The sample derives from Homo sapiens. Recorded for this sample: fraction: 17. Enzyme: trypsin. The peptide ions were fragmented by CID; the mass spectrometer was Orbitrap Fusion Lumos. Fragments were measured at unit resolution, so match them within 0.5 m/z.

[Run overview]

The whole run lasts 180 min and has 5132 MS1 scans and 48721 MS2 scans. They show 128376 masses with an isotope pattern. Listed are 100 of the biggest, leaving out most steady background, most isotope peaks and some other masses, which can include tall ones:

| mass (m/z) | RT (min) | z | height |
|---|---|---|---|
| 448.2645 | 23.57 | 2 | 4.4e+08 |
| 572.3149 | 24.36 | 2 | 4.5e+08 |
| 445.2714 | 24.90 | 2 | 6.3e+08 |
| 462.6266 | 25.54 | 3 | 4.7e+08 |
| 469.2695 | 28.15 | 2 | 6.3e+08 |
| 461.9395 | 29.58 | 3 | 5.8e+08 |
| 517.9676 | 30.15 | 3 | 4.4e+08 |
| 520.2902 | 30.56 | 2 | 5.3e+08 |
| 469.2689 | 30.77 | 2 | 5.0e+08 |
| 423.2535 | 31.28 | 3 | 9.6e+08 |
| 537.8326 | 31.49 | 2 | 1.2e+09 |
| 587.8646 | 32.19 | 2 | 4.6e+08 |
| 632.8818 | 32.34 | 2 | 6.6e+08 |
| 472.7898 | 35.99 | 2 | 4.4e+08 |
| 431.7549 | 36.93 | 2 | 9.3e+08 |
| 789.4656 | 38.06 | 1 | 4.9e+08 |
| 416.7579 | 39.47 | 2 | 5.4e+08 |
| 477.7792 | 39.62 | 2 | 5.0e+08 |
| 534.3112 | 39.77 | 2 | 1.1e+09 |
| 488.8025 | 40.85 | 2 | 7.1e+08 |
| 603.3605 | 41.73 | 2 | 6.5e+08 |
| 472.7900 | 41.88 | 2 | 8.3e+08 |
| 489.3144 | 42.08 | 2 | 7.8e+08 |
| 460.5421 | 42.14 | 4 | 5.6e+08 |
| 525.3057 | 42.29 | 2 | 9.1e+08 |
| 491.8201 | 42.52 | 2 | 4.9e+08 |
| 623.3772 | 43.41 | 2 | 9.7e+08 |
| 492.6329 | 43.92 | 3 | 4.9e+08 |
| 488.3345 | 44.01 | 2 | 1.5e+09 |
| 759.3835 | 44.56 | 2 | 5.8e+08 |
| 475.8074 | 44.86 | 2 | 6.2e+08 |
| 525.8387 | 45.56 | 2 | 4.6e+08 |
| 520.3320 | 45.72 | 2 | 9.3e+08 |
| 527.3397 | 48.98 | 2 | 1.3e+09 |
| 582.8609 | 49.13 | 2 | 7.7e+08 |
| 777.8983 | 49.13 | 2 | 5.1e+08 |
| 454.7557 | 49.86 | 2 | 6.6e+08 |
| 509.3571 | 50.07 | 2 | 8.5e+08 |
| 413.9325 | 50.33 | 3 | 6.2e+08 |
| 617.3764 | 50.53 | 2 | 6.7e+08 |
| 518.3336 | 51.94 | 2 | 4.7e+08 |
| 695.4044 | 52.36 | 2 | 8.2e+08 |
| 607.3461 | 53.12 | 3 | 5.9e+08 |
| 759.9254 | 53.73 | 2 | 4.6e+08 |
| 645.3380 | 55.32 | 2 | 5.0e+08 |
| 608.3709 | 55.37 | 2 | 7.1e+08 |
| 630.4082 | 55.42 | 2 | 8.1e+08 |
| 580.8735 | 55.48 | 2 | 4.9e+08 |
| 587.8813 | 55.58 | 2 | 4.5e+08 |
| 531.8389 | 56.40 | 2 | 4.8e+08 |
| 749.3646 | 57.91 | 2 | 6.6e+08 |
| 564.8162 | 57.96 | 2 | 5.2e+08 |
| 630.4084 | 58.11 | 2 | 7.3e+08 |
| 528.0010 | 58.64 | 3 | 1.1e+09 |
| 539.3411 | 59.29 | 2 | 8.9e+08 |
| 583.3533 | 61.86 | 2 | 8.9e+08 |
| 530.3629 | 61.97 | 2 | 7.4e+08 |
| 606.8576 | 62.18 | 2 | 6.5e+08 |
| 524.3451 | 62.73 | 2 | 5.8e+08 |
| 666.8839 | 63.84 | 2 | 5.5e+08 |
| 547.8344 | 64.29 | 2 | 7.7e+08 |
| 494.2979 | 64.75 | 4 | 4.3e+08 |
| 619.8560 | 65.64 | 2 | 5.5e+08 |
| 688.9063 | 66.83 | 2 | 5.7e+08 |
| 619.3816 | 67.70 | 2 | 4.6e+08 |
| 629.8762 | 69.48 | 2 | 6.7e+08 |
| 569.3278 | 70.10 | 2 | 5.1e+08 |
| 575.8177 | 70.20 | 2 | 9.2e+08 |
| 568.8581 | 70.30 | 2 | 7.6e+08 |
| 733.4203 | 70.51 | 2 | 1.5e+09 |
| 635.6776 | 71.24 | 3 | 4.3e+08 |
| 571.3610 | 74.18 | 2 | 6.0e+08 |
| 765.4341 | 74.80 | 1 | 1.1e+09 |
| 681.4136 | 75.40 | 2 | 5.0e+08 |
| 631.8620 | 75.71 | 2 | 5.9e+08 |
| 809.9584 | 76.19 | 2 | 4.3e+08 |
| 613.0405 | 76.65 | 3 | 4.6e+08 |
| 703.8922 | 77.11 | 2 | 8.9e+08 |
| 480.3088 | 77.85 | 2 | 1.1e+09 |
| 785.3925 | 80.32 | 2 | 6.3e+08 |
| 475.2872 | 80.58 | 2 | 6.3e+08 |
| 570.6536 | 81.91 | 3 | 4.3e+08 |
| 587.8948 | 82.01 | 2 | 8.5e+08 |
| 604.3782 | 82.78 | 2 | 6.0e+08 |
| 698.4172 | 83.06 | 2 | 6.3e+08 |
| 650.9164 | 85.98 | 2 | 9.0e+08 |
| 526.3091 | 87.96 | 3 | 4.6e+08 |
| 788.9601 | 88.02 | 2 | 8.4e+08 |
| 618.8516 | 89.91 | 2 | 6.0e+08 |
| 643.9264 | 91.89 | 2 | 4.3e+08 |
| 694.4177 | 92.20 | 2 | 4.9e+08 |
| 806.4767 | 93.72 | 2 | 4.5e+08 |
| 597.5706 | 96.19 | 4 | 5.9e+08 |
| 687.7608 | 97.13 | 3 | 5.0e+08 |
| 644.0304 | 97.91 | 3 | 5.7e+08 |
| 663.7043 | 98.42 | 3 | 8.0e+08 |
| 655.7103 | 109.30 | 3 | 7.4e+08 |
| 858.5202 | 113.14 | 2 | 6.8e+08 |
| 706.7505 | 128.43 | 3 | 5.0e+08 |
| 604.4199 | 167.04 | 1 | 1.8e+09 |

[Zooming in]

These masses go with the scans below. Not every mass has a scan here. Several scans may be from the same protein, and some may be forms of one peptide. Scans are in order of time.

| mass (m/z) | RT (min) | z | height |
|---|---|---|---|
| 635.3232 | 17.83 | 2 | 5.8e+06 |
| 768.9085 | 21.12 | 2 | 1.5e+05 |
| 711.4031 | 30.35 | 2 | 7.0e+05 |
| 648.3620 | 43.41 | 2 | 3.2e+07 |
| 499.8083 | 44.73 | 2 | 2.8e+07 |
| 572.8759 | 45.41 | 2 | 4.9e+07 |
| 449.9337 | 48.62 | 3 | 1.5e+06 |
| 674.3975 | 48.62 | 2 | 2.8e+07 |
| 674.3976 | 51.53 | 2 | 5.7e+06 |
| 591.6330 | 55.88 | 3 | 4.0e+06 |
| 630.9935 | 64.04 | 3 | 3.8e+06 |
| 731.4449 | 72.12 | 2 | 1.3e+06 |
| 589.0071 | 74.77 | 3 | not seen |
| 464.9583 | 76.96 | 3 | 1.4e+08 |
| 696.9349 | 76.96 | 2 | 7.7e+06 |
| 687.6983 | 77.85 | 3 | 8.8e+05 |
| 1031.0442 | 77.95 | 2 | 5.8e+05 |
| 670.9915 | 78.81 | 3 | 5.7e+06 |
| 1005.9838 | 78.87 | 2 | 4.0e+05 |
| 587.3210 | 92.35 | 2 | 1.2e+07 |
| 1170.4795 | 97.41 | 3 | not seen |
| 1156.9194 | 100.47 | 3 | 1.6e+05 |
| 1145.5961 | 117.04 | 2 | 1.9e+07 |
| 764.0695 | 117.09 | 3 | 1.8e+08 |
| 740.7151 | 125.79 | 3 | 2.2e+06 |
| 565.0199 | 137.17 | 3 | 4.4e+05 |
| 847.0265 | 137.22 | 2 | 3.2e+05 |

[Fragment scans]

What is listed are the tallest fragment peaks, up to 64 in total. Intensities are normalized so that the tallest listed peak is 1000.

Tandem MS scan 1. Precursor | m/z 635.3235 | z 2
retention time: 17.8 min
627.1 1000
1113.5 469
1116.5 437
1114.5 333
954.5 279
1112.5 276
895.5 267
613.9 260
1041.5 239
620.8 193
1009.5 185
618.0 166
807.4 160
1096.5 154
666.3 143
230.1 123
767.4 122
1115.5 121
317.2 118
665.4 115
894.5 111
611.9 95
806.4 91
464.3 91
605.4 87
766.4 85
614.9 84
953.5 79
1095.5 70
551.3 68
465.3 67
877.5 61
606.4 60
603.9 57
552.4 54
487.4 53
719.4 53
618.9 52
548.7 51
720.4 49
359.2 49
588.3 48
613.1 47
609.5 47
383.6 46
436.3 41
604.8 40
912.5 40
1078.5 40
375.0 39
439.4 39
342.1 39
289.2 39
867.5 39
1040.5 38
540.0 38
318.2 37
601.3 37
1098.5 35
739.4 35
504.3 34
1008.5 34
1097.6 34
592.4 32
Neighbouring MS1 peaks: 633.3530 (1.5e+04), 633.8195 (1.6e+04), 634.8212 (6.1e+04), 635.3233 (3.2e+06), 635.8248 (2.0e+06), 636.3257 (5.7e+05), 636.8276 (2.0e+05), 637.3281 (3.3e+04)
Top candidate: (+229.16)-SFSNTQNSR [0.99]
From: Serine/threonine-protein kinase Nek3 (NEK3, P51956)
Ion assignments: 317.2 [b1], 665.4 [b4], 894.5 [b6], 806.4 [y7], 464.3 [b2], 605.4 [y5], 766.4 [b5], 953.5 [y8], 1095.5 [b8], 551.3 [b3], 877.5 [b6-NH3], 719.4 [y6], 359.2 [y3-NH3], 588.3 [y5-NH3], 436.3 [a2], 1078.5 [b8-NH3], 289.2 [a1], 504.3 [y4], 1008.5 [b7]

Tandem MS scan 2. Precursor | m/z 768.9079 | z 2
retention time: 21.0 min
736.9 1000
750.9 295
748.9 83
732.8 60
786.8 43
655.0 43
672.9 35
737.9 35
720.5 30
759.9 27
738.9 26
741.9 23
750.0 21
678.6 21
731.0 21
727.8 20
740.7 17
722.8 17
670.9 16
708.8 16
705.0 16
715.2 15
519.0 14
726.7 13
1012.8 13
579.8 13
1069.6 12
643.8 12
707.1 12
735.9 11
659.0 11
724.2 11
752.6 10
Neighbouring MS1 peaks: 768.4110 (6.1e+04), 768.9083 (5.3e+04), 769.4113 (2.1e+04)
Top candidate: (+229.16)-SSGPPGM(+15.99)SSQK(+229.16) [0.60]
From: Transcription factor 20 (TCF20, Q9UGU0), if the peptide is right
Ion assignments: 759.9 [precursor-H2O 2+], 678.6 [y4]

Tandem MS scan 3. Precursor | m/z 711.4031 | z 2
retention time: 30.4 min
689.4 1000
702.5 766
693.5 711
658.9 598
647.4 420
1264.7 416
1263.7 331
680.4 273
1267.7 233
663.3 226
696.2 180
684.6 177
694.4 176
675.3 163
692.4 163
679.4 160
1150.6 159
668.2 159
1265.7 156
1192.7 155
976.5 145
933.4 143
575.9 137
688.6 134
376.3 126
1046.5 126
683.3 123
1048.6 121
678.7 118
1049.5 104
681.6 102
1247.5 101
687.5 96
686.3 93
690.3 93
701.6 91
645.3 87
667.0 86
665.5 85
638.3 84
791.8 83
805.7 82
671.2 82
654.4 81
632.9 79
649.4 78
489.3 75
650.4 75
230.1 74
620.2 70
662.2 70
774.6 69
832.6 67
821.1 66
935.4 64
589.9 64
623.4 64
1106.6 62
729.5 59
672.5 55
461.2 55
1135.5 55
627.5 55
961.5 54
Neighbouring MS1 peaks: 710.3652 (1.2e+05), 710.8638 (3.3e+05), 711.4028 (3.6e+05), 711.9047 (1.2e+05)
Top candidate: (+229.16)-SEGSGGTQLK(+229.16) [0.99]
From: PACRG-like protein (PACRGL, Q8N7B6)
Ion assignments: 702.5 [precursor-H2O 2+], 647.4 [b5], 976.5 [y8], 933.4 [b8], 376.3 [y1], 1046.5 [b9], 686.3 [b6-H2O], 489.3 [y2], 832.6 [y6]

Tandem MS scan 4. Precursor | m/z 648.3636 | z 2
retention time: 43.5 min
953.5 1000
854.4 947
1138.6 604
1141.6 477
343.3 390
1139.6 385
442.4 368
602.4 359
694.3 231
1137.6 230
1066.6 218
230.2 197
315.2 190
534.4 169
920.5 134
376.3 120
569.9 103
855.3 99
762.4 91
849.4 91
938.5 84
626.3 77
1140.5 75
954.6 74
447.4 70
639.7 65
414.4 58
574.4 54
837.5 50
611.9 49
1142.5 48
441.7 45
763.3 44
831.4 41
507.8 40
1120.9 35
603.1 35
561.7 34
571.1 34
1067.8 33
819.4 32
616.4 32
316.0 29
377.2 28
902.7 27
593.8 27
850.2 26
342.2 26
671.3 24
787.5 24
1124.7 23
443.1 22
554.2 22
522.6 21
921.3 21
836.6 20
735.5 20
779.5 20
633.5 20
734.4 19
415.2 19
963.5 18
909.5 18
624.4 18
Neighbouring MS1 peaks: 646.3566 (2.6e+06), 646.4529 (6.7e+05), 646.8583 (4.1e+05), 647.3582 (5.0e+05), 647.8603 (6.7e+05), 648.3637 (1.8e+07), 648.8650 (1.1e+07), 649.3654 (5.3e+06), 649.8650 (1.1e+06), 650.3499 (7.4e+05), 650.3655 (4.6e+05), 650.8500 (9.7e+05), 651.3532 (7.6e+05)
Top candidate: (+229.16)-LVC(+57.02)C(+57.02)SAK(+229.16) [0.99]
From: T-complex protein 1 subunit theta (CCT8, P50990)
Ion assignments: 953.5 [y6], 854.4 [y5], 343.3 [b1], 442.4 [b2], 602.4 [b3], 694.3 [y4], 315.2 [a1], 534.4 [y3], 920.5 [b6], 376.3 [y1], 855.3 [y5 13C], 762.4 [b4], 849.4 [b5], 954.6 [y6 13C], 447.4 [y2], 414.4 [a2], 574.4 [a3], 763.3 [b4 13C], 831.4 [b5-H2O], 377.2 [y1 13C], 850.2 [b5 13C], 921.3 [b6 13C]

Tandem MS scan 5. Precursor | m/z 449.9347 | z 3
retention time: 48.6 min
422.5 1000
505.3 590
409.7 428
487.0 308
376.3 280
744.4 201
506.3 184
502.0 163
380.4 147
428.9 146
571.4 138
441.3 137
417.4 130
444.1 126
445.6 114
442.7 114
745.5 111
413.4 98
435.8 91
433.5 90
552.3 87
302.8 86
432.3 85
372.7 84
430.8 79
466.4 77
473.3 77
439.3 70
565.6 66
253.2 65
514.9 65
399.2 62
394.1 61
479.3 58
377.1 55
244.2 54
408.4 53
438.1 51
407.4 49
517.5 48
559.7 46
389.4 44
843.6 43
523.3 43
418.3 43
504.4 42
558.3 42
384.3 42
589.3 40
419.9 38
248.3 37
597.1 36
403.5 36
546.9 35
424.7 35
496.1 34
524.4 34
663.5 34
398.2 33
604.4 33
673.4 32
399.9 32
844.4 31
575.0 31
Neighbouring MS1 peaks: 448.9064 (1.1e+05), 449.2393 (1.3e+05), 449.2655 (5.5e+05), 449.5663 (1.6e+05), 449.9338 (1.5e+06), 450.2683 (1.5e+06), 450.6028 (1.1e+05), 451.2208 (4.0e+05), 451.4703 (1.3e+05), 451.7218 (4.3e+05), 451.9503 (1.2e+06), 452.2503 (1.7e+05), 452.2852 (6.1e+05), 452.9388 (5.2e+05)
Top candidate: (+229.16)-QSLDAVEK(+229.16) [0.85]
From: Carnitine O-palmitoyltransferase 1, liver isoform (CPT1A, P50416)
Ion assignments: 422.5 [b6 2+], 505.3 [y2], 487.0 [b7 2+], 376.3 [y1], 744.4 [b5], 506.3 [y2 13C], 417.4 [a2], 745.5 [b5 13C], 413.4 [b6-H2O 2+], 302.8 [y3 2+], 372.7 [b5 2+], 377.1 [y1 13C], 843.6 [b6], 558.3 [b3], 604.4 [y3], 673.4 [b4]

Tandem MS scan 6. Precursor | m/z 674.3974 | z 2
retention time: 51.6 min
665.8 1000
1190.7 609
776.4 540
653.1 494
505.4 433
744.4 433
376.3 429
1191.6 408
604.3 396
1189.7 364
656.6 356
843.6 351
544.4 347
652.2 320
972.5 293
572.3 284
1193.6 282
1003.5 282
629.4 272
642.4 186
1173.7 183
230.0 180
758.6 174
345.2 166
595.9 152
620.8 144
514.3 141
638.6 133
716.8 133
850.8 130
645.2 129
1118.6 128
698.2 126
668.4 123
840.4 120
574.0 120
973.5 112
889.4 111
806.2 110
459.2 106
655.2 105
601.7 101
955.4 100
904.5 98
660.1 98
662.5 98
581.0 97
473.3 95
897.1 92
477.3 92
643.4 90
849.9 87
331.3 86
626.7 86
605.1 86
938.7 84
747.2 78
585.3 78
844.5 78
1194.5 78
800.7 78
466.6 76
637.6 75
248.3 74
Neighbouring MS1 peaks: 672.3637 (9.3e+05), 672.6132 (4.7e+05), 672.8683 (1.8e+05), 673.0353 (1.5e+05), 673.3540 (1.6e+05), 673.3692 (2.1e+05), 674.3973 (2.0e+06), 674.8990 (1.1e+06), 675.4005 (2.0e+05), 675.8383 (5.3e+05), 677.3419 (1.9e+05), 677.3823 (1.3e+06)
Top candidate: (+229.16)-DNLTAVEK(+229.16) [0.99]
From: Microtubule-associated protein 9 (MAP9, Q49MG5)
Ion assignments: 665.8 [precursor-H2O 2+], 776.4 [y5], 505.4 [y2], 744.4 [b5], 376.3 [y1], 604.3 [y3], 843.6 [b6], 544.4 [a3], 972.5 [b7], 572.3 [b3], 1003.5 [y7], 345.2 [b1], 973.5 [b7 13C], 459.2 [b2], 844.5 [b6 13C]

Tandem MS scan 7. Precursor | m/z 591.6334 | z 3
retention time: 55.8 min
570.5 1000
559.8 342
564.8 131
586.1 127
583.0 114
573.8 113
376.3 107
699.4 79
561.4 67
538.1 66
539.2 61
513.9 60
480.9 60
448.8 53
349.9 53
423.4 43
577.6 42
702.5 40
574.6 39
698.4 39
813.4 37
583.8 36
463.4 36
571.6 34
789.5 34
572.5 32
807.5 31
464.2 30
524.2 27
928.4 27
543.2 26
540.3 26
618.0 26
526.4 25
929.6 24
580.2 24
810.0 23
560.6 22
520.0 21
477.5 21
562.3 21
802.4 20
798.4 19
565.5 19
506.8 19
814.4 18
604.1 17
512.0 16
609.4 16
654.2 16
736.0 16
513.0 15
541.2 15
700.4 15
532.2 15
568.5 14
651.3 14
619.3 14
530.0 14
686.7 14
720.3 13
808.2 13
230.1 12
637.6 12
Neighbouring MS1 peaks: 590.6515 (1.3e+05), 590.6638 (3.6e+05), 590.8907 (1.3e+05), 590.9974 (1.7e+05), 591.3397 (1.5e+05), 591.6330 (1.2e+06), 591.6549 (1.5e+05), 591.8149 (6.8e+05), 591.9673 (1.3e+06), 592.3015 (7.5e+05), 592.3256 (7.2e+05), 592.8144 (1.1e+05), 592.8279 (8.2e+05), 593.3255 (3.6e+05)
Top candidate: (+229.16)-ALFHM(+15.99)DNC(+57.02)YK(+229.16) [0.99]
From: Xanthine dehydrogenase/oxidase (XDH, P47989)
Ion assignments: 376.3 [y1], 561.4 [b3], 480.9 [b6 2+], 423.4 [b5 2+], 698.4 [b4], 813.4 [y4], 928.4 [y5], 618.0 [b8 2+], 562.3 [b3 13C], 814.4 [y4 13C]

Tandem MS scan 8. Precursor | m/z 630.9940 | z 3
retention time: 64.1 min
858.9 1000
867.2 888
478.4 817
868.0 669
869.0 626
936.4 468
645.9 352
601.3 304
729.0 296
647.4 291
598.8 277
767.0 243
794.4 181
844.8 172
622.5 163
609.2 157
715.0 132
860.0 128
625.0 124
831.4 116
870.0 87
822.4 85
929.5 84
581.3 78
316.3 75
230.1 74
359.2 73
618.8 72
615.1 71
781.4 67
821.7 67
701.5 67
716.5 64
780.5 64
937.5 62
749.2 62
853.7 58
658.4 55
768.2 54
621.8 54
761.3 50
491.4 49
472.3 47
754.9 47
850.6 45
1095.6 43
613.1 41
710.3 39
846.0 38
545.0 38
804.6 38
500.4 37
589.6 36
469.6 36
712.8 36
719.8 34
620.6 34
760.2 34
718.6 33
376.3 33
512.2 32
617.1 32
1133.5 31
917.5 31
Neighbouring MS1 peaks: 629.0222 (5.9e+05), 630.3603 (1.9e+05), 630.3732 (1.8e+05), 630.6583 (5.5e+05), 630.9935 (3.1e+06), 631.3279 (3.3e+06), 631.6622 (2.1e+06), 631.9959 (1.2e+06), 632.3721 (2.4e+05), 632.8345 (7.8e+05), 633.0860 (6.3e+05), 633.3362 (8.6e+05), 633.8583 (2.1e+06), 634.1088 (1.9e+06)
Top candidate: (+229.16)-ELEGYDK(+229.16)YMER [0.99]
From: Leucine-rich repeat-containing protein 57 (LRRC57, Q8N9N7)
Ion assignments: 858.9 [b10 2+], 478.4 [y5 2+], 936.4 [b6], 645.9 [y8 2+], 601.3 [b3], 729.0 [b8 2+], 647.4 [b7 2+], 767.0 [y10 2+], 794.4 [b9 2+], 625.0 [precursor-H2O 3+], 581.3 [y4-NH3], 359.2 [b1], 658.4 [b4], 472.3 [b2], 710.3 [y9 2+]

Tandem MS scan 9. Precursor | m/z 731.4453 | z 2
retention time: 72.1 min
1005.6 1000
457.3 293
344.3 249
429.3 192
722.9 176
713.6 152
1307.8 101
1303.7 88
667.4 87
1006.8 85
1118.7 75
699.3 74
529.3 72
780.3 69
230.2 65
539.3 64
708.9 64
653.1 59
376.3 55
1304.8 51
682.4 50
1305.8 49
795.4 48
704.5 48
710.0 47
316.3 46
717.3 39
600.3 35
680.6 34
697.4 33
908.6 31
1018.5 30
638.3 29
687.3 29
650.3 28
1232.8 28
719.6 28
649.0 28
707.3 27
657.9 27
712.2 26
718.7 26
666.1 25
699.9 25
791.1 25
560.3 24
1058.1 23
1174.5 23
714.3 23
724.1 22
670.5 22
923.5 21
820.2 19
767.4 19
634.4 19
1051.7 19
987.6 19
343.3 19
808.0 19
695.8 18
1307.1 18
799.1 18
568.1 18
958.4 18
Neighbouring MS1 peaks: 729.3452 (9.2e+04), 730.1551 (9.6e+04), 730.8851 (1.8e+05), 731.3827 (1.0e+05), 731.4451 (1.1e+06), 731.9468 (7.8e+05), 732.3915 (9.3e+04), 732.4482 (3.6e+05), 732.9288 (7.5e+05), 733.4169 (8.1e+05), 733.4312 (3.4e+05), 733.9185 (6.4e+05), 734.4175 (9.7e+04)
Top candidate: (+229.16)-NIPQIQYK(+229.16) [0.99]
From: Small ribosomal subunit protein mS25 (MRPS25, P82663)
Ion assignments: 1005.6 [y6], 457.3 [b2], 344.3 [b1], 429.3 [a2], 667.4 [y3], 1006.8 [y6 13C], 1118.7 [y7], 539.3 [y2], 376.3 [y1], 682.4 [b4], 795.4 [b5], 316.3 [a1], 908.6 [y5], 650.3 [y3-NH3], 923.5 [b6]

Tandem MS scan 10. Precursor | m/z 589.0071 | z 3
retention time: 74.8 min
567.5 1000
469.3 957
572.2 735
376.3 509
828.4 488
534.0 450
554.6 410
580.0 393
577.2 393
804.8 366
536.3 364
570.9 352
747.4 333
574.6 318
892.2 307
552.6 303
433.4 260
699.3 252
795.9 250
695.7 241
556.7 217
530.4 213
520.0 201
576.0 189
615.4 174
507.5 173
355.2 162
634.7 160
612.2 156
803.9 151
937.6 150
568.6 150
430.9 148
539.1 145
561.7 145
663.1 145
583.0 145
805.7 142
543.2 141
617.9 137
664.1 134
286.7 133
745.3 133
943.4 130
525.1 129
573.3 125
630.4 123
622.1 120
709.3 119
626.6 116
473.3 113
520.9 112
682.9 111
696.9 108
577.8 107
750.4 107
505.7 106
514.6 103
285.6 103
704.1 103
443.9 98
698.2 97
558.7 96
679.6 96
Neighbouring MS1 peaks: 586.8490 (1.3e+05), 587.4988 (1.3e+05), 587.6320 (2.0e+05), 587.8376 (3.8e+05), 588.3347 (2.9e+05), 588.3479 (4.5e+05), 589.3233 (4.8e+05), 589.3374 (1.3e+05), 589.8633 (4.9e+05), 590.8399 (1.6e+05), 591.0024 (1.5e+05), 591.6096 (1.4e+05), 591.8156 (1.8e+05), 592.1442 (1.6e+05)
Top candidate: (+229.16)-RLIPIDEYC(+57.02)K(+229.16) [0.99]
From: SH3 and PX domain-containing protein 2B (SH3PXD2B, A1X283)
Ion assignments: 469.3 [b6 2+], 376.3 [y1], 828.4 [y4], 534.0 [b7 2+], 577.2 [y7 2+], 536.3 [y2], 699.3 [y3], 615.4 [b8 2+], 355.2 [b4 2+], 937.6 [b6], 943.4 [y5]

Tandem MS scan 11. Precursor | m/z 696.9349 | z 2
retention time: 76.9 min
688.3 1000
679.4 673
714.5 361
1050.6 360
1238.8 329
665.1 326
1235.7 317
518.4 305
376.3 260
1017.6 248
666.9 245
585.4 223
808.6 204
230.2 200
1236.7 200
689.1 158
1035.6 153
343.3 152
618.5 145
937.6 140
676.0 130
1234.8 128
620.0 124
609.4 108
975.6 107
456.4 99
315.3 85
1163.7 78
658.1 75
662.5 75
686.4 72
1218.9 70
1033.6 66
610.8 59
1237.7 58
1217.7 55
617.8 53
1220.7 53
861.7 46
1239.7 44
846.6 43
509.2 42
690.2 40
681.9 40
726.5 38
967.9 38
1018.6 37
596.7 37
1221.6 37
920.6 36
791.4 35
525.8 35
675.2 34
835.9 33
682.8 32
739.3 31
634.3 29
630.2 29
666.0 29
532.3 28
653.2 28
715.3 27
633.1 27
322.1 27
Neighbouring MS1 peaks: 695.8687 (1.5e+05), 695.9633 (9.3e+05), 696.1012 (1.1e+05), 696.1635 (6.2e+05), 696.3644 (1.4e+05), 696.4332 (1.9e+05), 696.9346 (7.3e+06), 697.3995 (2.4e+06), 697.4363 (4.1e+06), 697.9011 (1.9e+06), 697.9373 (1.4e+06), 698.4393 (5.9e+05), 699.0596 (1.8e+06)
Top candidate: (+229.16)-ILEEFRK(+229.16) [0.99]
From: N-alpha-acetyltransferase 15, NatA auxiliary subunit (NAA15, Q9BXJ9)
Ion assignments: 688.3 [precursor-H2O 2+], 679.4 [y3], 714.5 [b4], 1050.6 [y6], 376.3 [y1], 1017.6 [b6], 585.4 [b3], 808.6 [y4], 343.3 [b1], 937.6 [y5], 456.4 [b2], 315.3 [a1], 662.5 [y3-NH3], 686.4 [a4], 1033.6 [y6-NH3], 861.7 [b5], 1018.6 [b6 13C], 920.6 [y5-NH3], 791.4 [y4-NH3], 532.3 [y2], 715.3 [b4 13C]

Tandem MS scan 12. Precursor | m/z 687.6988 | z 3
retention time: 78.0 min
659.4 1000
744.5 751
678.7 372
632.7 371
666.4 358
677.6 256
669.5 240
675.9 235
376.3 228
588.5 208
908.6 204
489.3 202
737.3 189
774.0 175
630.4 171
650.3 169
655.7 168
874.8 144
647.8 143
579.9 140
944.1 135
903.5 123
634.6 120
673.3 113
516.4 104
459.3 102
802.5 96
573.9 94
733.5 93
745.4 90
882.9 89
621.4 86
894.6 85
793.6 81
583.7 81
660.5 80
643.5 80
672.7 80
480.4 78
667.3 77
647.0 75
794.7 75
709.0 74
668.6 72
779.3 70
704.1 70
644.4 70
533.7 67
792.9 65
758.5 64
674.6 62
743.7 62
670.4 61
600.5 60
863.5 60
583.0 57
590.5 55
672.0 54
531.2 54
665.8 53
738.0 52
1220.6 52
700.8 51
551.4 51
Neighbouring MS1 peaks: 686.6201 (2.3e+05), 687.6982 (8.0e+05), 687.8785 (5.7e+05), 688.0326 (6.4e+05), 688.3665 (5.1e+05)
Top candidate: (+229.16)-QDLSAPPGYTLTENVAR [0.99]
From: Microtubule cross-linking factor 1 (MTCL1, Q9Y4B5)
Ion assignments: 659.4 [y12 2+], 744.5 [b5], 588.5 [y5], 908.6 [b15 2+], 489.3 [b8-H2O 2+], 737.3 [b12 2+], 630.4 [b10 2+], 579.9 [b9 2+], 944.1 [b16 2+], 903.5 [y8], 673.3 [b4], 459.3 [y4], 802.5 [y7], 745.4 [b5 13C], 621.4 [b10-H2O 2+], 533.7 [y9 2+], 1220.6 [y11]

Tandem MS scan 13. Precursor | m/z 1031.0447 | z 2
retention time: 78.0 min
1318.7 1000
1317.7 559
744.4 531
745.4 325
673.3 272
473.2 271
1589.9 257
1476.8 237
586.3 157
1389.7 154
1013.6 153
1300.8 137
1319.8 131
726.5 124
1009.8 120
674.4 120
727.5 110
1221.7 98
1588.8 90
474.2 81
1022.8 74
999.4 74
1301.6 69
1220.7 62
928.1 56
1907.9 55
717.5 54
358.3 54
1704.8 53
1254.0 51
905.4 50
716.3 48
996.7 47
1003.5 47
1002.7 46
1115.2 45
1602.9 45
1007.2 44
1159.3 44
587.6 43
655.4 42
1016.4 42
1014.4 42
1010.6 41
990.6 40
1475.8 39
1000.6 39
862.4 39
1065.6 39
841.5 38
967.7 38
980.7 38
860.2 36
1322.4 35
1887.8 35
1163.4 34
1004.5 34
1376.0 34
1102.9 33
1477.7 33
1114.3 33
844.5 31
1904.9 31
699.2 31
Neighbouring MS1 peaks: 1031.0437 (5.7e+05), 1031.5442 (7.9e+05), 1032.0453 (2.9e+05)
The same neutral mass as scan 12, at another charge and at about the same time. Shared peaks include that scan's b4, b5 and y11.
Top candidate: (+229.16)-QDLSAPPGYTLTENVAR [0.90]
From: Microtubule cross-linking factor 1 (MTCL1, Q9Y4B5)
Ion assignments: 1317.7 [y12], 744.4 [b5], 745.4 [b5 13C], 673.3 [b4], 473.2 [b2], 586.3 [b3], 726.5 [b5-H2O], 674.4 [b4 13C], 1588.8 [y15], 474.2 [b2 13C], 1220.7 [y11], 358.3 [b1], 716.3 [a5], 1602.9 [b13], 655.4 [b4-H2O], 1475.8 [y14], 841.5 [b6]

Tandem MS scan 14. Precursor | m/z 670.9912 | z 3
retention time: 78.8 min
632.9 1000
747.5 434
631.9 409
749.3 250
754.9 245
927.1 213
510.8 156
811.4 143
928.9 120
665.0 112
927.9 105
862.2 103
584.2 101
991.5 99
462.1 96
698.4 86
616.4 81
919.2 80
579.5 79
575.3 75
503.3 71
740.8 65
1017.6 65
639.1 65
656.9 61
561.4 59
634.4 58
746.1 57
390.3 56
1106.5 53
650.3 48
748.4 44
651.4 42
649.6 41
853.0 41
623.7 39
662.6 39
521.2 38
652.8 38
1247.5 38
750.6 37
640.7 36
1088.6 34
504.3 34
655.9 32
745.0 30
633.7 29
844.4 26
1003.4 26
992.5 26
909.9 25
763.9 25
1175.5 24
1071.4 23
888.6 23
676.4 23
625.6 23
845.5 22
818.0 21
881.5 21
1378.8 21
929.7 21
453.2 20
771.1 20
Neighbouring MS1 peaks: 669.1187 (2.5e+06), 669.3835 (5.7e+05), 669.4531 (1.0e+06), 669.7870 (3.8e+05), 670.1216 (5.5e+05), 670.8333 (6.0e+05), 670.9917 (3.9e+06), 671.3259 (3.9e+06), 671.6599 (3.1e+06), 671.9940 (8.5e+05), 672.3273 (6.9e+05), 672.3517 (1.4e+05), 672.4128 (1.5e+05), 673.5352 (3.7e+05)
Top candidate: (+229.16)-C(+57.02)MLDRDEDMLITGGR [0.99]
From: Xanthine dehydrogenase/oxidase (XDH, P47989)
Ion assignments: 632.9 [b8 2+], 747.5 [y7], 631.9 [y11 2+], 749.3 [b4], 754.9 [b10 2+], 510.8 [b6 2+], 811.4 [y14 2+ or b11 2+], 665.0 [precursor-H2O 3+], 862.2 [b12 2+], 991.5 [y9], 698.4 [b9 2+], 616.4 [y6], 575.3 [b7 2+], 503.3 [y5], 634.4 [b3], 1106.5 [y10], 748.4 [y7 13C], 521.2 [b2], 1247.5 [b8-NH3], 453.2 [b5 2+]

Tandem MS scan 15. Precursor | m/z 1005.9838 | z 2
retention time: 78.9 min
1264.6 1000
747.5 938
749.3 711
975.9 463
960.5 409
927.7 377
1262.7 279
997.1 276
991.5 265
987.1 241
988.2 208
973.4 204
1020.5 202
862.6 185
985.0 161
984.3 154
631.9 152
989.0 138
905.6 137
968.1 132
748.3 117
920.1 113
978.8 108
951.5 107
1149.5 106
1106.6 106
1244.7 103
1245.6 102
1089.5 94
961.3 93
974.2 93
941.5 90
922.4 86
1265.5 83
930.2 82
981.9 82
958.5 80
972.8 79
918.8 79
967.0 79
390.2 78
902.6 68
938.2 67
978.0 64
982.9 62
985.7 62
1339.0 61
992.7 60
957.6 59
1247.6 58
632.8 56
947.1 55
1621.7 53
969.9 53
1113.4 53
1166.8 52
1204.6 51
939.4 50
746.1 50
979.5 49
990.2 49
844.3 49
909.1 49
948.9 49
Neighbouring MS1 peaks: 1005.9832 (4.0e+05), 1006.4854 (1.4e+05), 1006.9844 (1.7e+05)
Same neutral mass as scan 14, in a different charge state and at about the same time. The peaks in common include scan 14's b4, y7, y9, y10 and y11 2+.
Top candidate: (+229.16)-C(+57.02)MLDRDEDMLITGGR [0.99]
From: Xanthine dehydrogenase/oxidase (XDH, P47989)
Ion assignments: 1264.6 [b8], 747.5 [y7], 749.3 [b4], 1262.7 [y11], 997.1 [precursor-H2O 2+], 991.5 [y9], 973.4 [y9-H2O], 1020.5 [b6], 631.9 [y11 2+], 905.6 [b5], 748.3 [y7 13C], 1149.5 [b7], 1106.6 [y10], 1089.5 [y10-NH3], 1265.5 [b8 13C], 992.7 [y9 13C], 1247.6 [b8-NH3]

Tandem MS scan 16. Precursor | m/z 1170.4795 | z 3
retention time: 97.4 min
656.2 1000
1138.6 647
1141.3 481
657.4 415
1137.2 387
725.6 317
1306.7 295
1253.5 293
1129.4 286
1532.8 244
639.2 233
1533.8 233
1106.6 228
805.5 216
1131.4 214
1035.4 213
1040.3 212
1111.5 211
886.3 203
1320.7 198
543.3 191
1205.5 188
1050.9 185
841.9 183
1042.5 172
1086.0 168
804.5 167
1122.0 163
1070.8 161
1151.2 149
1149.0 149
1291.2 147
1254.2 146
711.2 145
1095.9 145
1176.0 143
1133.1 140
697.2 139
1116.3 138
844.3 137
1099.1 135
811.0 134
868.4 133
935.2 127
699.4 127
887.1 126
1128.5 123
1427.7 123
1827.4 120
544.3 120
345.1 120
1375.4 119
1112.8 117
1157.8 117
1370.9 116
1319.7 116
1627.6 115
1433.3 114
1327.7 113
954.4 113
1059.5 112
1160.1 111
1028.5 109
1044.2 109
Top candidate: (+229.16)-C(+57.02)FC(+57.02)PSGWEGELC(+57.02)DTNPNDC(+57.02)LPDPC(+57.02)HSR [0.90]
From: Protein jagged-2 (JAG2, Q9Y219)
Ion assignments: 656.2 [y5], 1141.3 [y9], 657.4 [y5 13C], 1253.5 [b8], 1129.4 [y19 2+], 639.2 [y5-NH3], 841.9 [y14 2+], 1070.8 [b16 2+], 1176.0 [b18-H2O 2+], 697.2 [b3], 868.4 [y7], 1427.7 [b22 2+]

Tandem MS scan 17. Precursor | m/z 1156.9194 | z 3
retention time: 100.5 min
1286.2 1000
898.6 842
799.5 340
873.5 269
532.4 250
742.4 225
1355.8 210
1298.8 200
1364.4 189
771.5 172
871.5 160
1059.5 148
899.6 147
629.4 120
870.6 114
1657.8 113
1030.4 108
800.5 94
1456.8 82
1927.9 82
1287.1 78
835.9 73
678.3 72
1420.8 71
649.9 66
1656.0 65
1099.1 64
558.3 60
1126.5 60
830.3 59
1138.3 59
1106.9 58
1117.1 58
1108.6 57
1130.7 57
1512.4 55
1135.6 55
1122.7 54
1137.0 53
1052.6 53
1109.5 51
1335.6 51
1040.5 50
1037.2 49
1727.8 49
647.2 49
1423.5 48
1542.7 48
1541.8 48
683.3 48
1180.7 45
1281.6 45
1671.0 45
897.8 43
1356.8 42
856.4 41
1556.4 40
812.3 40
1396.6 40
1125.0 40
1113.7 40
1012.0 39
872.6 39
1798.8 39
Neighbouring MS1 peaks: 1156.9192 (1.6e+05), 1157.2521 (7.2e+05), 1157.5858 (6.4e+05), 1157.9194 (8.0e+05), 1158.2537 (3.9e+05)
Top candidate: (+229.16)-EAQALGVPGGSAETTEAEWGPAAWPEDK(+229.16)R [0.99]
From: Leukocyte receptor cluster member 9 (LENG9, Q96B70)
Ion assignments: 1286.2 [y22 2+], 898.6 [b7], 799.5 [b6], 873.5 [y5], 532.4 [y2], 742.4 [b5], 1355.8 [y10], 1298.8 [y9], 1364.4 [y24 2+], 771.5 [a6 or y11 2+], 871.5 [y13 2+], 1059.5 [y6], 899.6 [b7 13C], 629.4 [b4], 870.6 [a7], 800.5 [b6 13C], 1927.9 [b18], 835.9 [y12 2+], 1420.8 [y25 2+], 649.9 [y9 2+], 558.3 [b3], 1130.7 [y7], 1137.0 [y18 2+], 1052.6 [b9], 1335.6 [y23 2+], 1037.2 [y16 2+], 1727.8 [b16], 1542.7 [y11 13C], 1541.8 [y11], 1180.7 [y19 2+], 1281.6 [y9-NH3], 1356.8 [y10 13C], 856.4 [y5-NH3], 1113.7 [y7-NH3], 1798.8 [b17]

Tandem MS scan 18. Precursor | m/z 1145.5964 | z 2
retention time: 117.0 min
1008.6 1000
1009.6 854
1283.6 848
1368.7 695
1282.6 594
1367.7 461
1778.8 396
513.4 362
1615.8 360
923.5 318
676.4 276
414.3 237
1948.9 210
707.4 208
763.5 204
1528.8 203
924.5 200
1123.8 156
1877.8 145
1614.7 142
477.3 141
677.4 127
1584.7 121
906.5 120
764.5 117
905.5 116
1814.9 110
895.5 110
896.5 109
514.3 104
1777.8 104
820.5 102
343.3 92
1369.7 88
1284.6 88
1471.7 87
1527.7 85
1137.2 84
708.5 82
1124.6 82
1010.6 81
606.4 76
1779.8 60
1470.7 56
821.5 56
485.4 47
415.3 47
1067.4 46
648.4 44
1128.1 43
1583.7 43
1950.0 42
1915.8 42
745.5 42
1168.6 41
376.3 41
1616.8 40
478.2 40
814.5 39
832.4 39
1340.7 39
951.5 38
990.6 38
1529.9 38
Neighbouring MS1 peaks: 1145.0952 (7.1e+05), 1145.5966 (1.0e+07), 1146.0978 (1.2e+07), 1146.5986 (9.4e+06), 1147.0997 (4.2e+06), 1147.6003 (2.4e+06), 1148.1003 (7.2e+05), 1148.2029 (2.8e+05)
Top candidate: (+229.16)-IAVYSC(+57.02)PFDGMITETK(+229.16) [0.99]
From: T-complex protein 1 subunit theta (CCT8, P50990)
Ion assignments: 1008.6 [y7], 1282.6 [b9], 1367.7 [y10], 513.4 [b3], 923.5 [b6], 676.4 [b4], 414.3 [b2], 707.4 [y4], 763.5 [b5], 924.5 [b6 13C], 1123.8 [y8], 1614.7 [y12], 477.3 [y2], 677.4 [b4 13C], 906.5 [b6-NH3], 905.5 [b6-H2O], 895.5 [a6], 514.3 [b3 13C], 1777.8 [y13], 820.5 [y5], 343.3 [b1], 1527.7 [y11], 708.5 [y4 13C], 606.4 [y3], 1470.7 [b11], 821.5 [y5 13C], 485.4 [a3], 415.3 [b2 13C], 648.4 [a4], 1583.7 [b12], 745.5 [b5-H2O], 376.3 [y1], 478.2 [y2 13C], 951.5 [y6], 990.6 [y7-H2O]

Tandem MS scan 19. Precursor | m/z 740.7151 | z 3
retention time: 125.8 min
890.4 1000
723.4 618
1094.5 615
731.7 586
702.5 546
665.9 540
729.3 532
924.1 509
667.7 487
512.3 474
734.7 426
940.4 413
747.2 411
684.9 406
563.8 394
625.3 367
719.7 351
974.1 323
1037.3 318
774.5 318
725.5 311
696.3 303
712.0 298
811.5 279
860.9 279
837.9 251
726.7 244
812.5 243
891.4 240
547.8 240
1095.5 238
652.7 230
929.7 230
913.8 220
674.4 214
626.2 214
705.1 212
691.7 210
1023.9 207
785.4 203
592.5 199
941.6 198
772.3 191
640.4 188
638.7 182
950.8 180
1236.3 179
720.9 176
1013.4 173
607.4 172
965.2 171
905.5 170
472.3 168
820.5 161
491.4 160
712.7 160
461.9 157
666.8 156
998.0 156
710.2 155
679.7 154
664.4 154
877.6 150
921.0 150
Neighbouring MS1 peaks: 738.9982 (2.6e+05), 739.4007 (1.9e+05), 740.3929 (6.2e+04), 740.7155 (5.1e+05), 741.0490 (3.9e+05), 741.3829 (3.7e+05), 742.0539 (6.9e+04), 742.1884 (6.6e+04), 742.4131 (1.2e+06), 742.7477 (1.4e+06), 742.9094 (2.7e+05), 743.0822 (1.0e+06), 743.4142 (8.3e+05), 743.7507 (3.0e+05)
Top candidate: (+229.16)-IMTVTDFGWEDALHTVR [0.99]
From: Dual specificity protein phosphatase 22 (DUSP22, Q9NRW4)
Ion assignments: 890.4 [b6], 723.4 [y12 2+], 1094.5 [b8], 665.9 [y11 2+], 512.3 [y4], 734.7 [precursor-H2O 3+], 940.4 [y8], 563.8 [y9 2+], 625.3 [y5], 974.1 [b15 2+], 1037.3 [b7], 696.3 [y6], 811.5 [y7], 891.4 [b6 13C], 547.8 [b8 2+], 1095.5 [b8 13C], 674.4 [b4], 1023.9 [b16 2+], 592.5 [y10 2+]

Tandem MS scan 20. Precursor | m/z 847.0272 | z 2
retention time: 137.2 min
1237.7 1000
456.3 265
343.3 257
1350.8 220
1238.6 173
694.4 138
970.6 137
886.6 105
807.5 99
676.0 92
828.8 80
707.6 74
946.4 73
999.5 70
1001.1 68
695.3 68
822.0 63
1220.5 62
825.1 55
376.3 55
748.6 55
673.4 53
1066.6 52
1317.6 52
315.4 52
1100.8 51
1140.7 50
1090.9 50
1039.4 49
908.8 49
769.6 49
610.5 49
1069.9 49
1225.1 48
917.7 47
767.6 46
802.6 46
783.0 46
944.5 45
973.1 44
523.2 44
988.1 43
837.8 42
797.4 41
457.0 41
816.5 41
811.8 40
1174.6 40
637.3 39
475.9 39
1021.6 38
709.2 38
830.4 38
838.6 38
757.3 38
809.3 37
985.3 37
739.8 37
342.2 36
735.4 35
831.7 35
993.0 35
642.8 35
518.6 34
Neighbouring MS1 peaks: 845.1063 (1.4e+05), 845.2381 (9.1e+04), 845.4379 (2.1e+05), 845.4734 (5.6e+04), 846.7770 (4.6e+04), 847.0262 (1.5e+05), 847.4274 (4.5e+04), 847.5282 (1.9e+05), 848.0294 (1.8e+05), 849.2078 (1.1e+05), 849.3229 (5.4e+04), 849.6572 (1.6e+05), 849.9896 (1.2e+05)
Top candidate: (+229.16)-ILPGLYIGNFK(+229.16) [0.99]
From: Dual specificity protein phosphatase 22 (DUSP22, Q9NRW4)
Ion assignments: 1237.7 [y9], 456.3 [b2], 343.3 [b1], 1350.8 [y10], 1238.6 [y9 13C], 694.4 [y4], 970.6 [y6], 886.6 [b6], 807.5 [y5], 676.0 [y10 2+], 695.3 [y4 13C], 376.3 [y1], 1066.6 [y7-NH3], 1140.7 [y8], 610.5 [b4], 523.2 [y2], 637.3 [y3]

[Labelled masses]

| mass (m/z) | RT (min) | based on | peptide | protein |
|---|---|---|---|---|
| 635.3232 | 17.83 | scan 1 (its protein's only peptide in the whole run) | (+229.16)-SFSNTQNSR | NEK3 (rests on one peptide) |
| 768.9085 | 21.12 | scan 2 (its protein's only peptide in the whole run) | (+229.16)-SSGPPGM(+15.99)SSQK(+229.16) (uncertain) | TCF20, if the peptide is right (rests on one peptide) |
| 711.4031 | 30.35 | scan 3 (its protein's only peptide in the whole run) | (+229.16)-SEGSGGTQLK(+229.16) | PACRGL (rests on one peptide) |
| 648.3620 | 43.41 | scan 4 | (+229.16)-LVC(+57.02)C(+57.02)SAK(+229.16) | CCT8 |
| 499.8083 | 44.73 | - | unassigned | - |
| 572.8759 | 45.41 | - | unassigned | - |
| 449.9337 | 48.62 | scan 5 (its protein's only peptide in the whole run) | (+229.16)-QSLDAVEK(+229.16) | CPT1A (rests on one peptide) |
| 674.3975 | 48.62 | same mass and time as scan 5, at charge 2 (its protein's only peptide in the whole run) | (+229.16)-QSLDAVEK(+229.16) | CPT1A (rests on one peptide) |
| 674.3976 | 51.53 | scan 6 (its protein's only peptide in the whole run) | (+229.16)-DNLTAVEK(+229.16) | MAP9 (rests on one peptide) |
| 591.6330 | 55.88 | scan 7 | (+229.16)-ALFHM(+15.99)DNC(+57.02)YK(+229.16) | XDH |
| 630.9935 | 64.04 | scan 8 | (+229.16)-ELEGYDK(+229.16)YMER | LRRC57 |
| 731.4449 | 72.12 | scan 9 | (+229.16)-NIPQIQYK(+229.16) | MRPS25 |
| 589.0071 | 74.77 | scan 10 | (+229.16)-RLIPIDEYC(+57.02)K(+229.16) | SH3PXD2B |
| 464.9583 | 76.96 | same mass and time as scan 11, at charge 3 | (+229.16)-ILEEFRK(+229.16) | NAA15 |
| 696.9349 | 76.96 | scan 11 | (+229.16)-ILEEFRK(+229.16) | NAA15 |
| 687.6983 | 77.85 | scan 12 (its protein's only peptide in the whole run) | (+229.16)-QDLSAPPGYTLTENVAR | MTCL1 (rests on one peptide) |
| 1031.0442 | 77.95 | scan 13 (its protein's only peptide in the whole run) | (+229.16)-QDLSAPPGYTLTENVAR | MTCL1 (rests on one peptide) |
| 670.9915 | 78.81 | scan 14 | (+229.16)-C(+57.02)MLDRDEDMLITGGR | XDH |
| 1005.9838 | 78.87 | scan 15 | (+229.16)-C(+57.02)MLDRDEDMLITGGR | XDH |
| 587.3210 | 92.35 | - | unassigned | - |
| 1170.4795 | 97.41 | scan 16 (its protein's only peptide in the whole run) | (+229.16)-C(+57.02)FC(+57.02)PSGWEGELC(+57.02)DTNPNDC(+57.02)LPDPC(+57.02)HSR | JAG2 (rests on one peptide) |
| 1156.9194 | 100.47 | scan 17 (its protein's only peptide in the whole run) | (+229.16)-EAQALGVPGGSAETTEAEWGPAAWPEDK(+229.16)R | LENG9 (rests on one peptide) |
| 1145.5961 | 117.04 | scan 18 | (+229.16)-IAVYSC(+57.02)PFDGMITETK(+229.16) | CCT8 |
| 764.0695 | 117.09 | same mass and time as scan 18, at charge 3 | (+229.16)-IAVYSC(+57.02)PFDGMITETK(+229.16) | CCT8 |
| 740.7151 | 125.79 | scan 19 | (+229.16)-IMTVTDFGWEDALHTVR | DUSP22 |
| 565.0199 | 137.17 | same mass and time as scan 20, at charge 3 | (+229.16)-ILPGLYIGNFK(+229.16) | DUSP22 |
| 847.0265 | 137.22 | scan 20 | (+229.16)-ILPGLYIGNFK(+229.16) | DUSP22 |

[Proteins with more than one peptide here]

- Scans 4 and 18: 2 peptides of T-complex protein 1 subunit theta (CCT8, P50990). These scans cover residues 146-152 and 239-254 of its 548 residues.
- Scans 7, 14 and 15: 2 peptides of Xanthine dehydrogenase/oxidase (XDH, P47989). These scans cover residues 826-840 and 882-891 of its 1333 residues.
- Scans 19 and 20: 2 peptides of Dual specificity protein phosphatase 22 (DUSP22, Q9NRW4). These scans cover residues 8-18 and 103-119 of its 184 residues.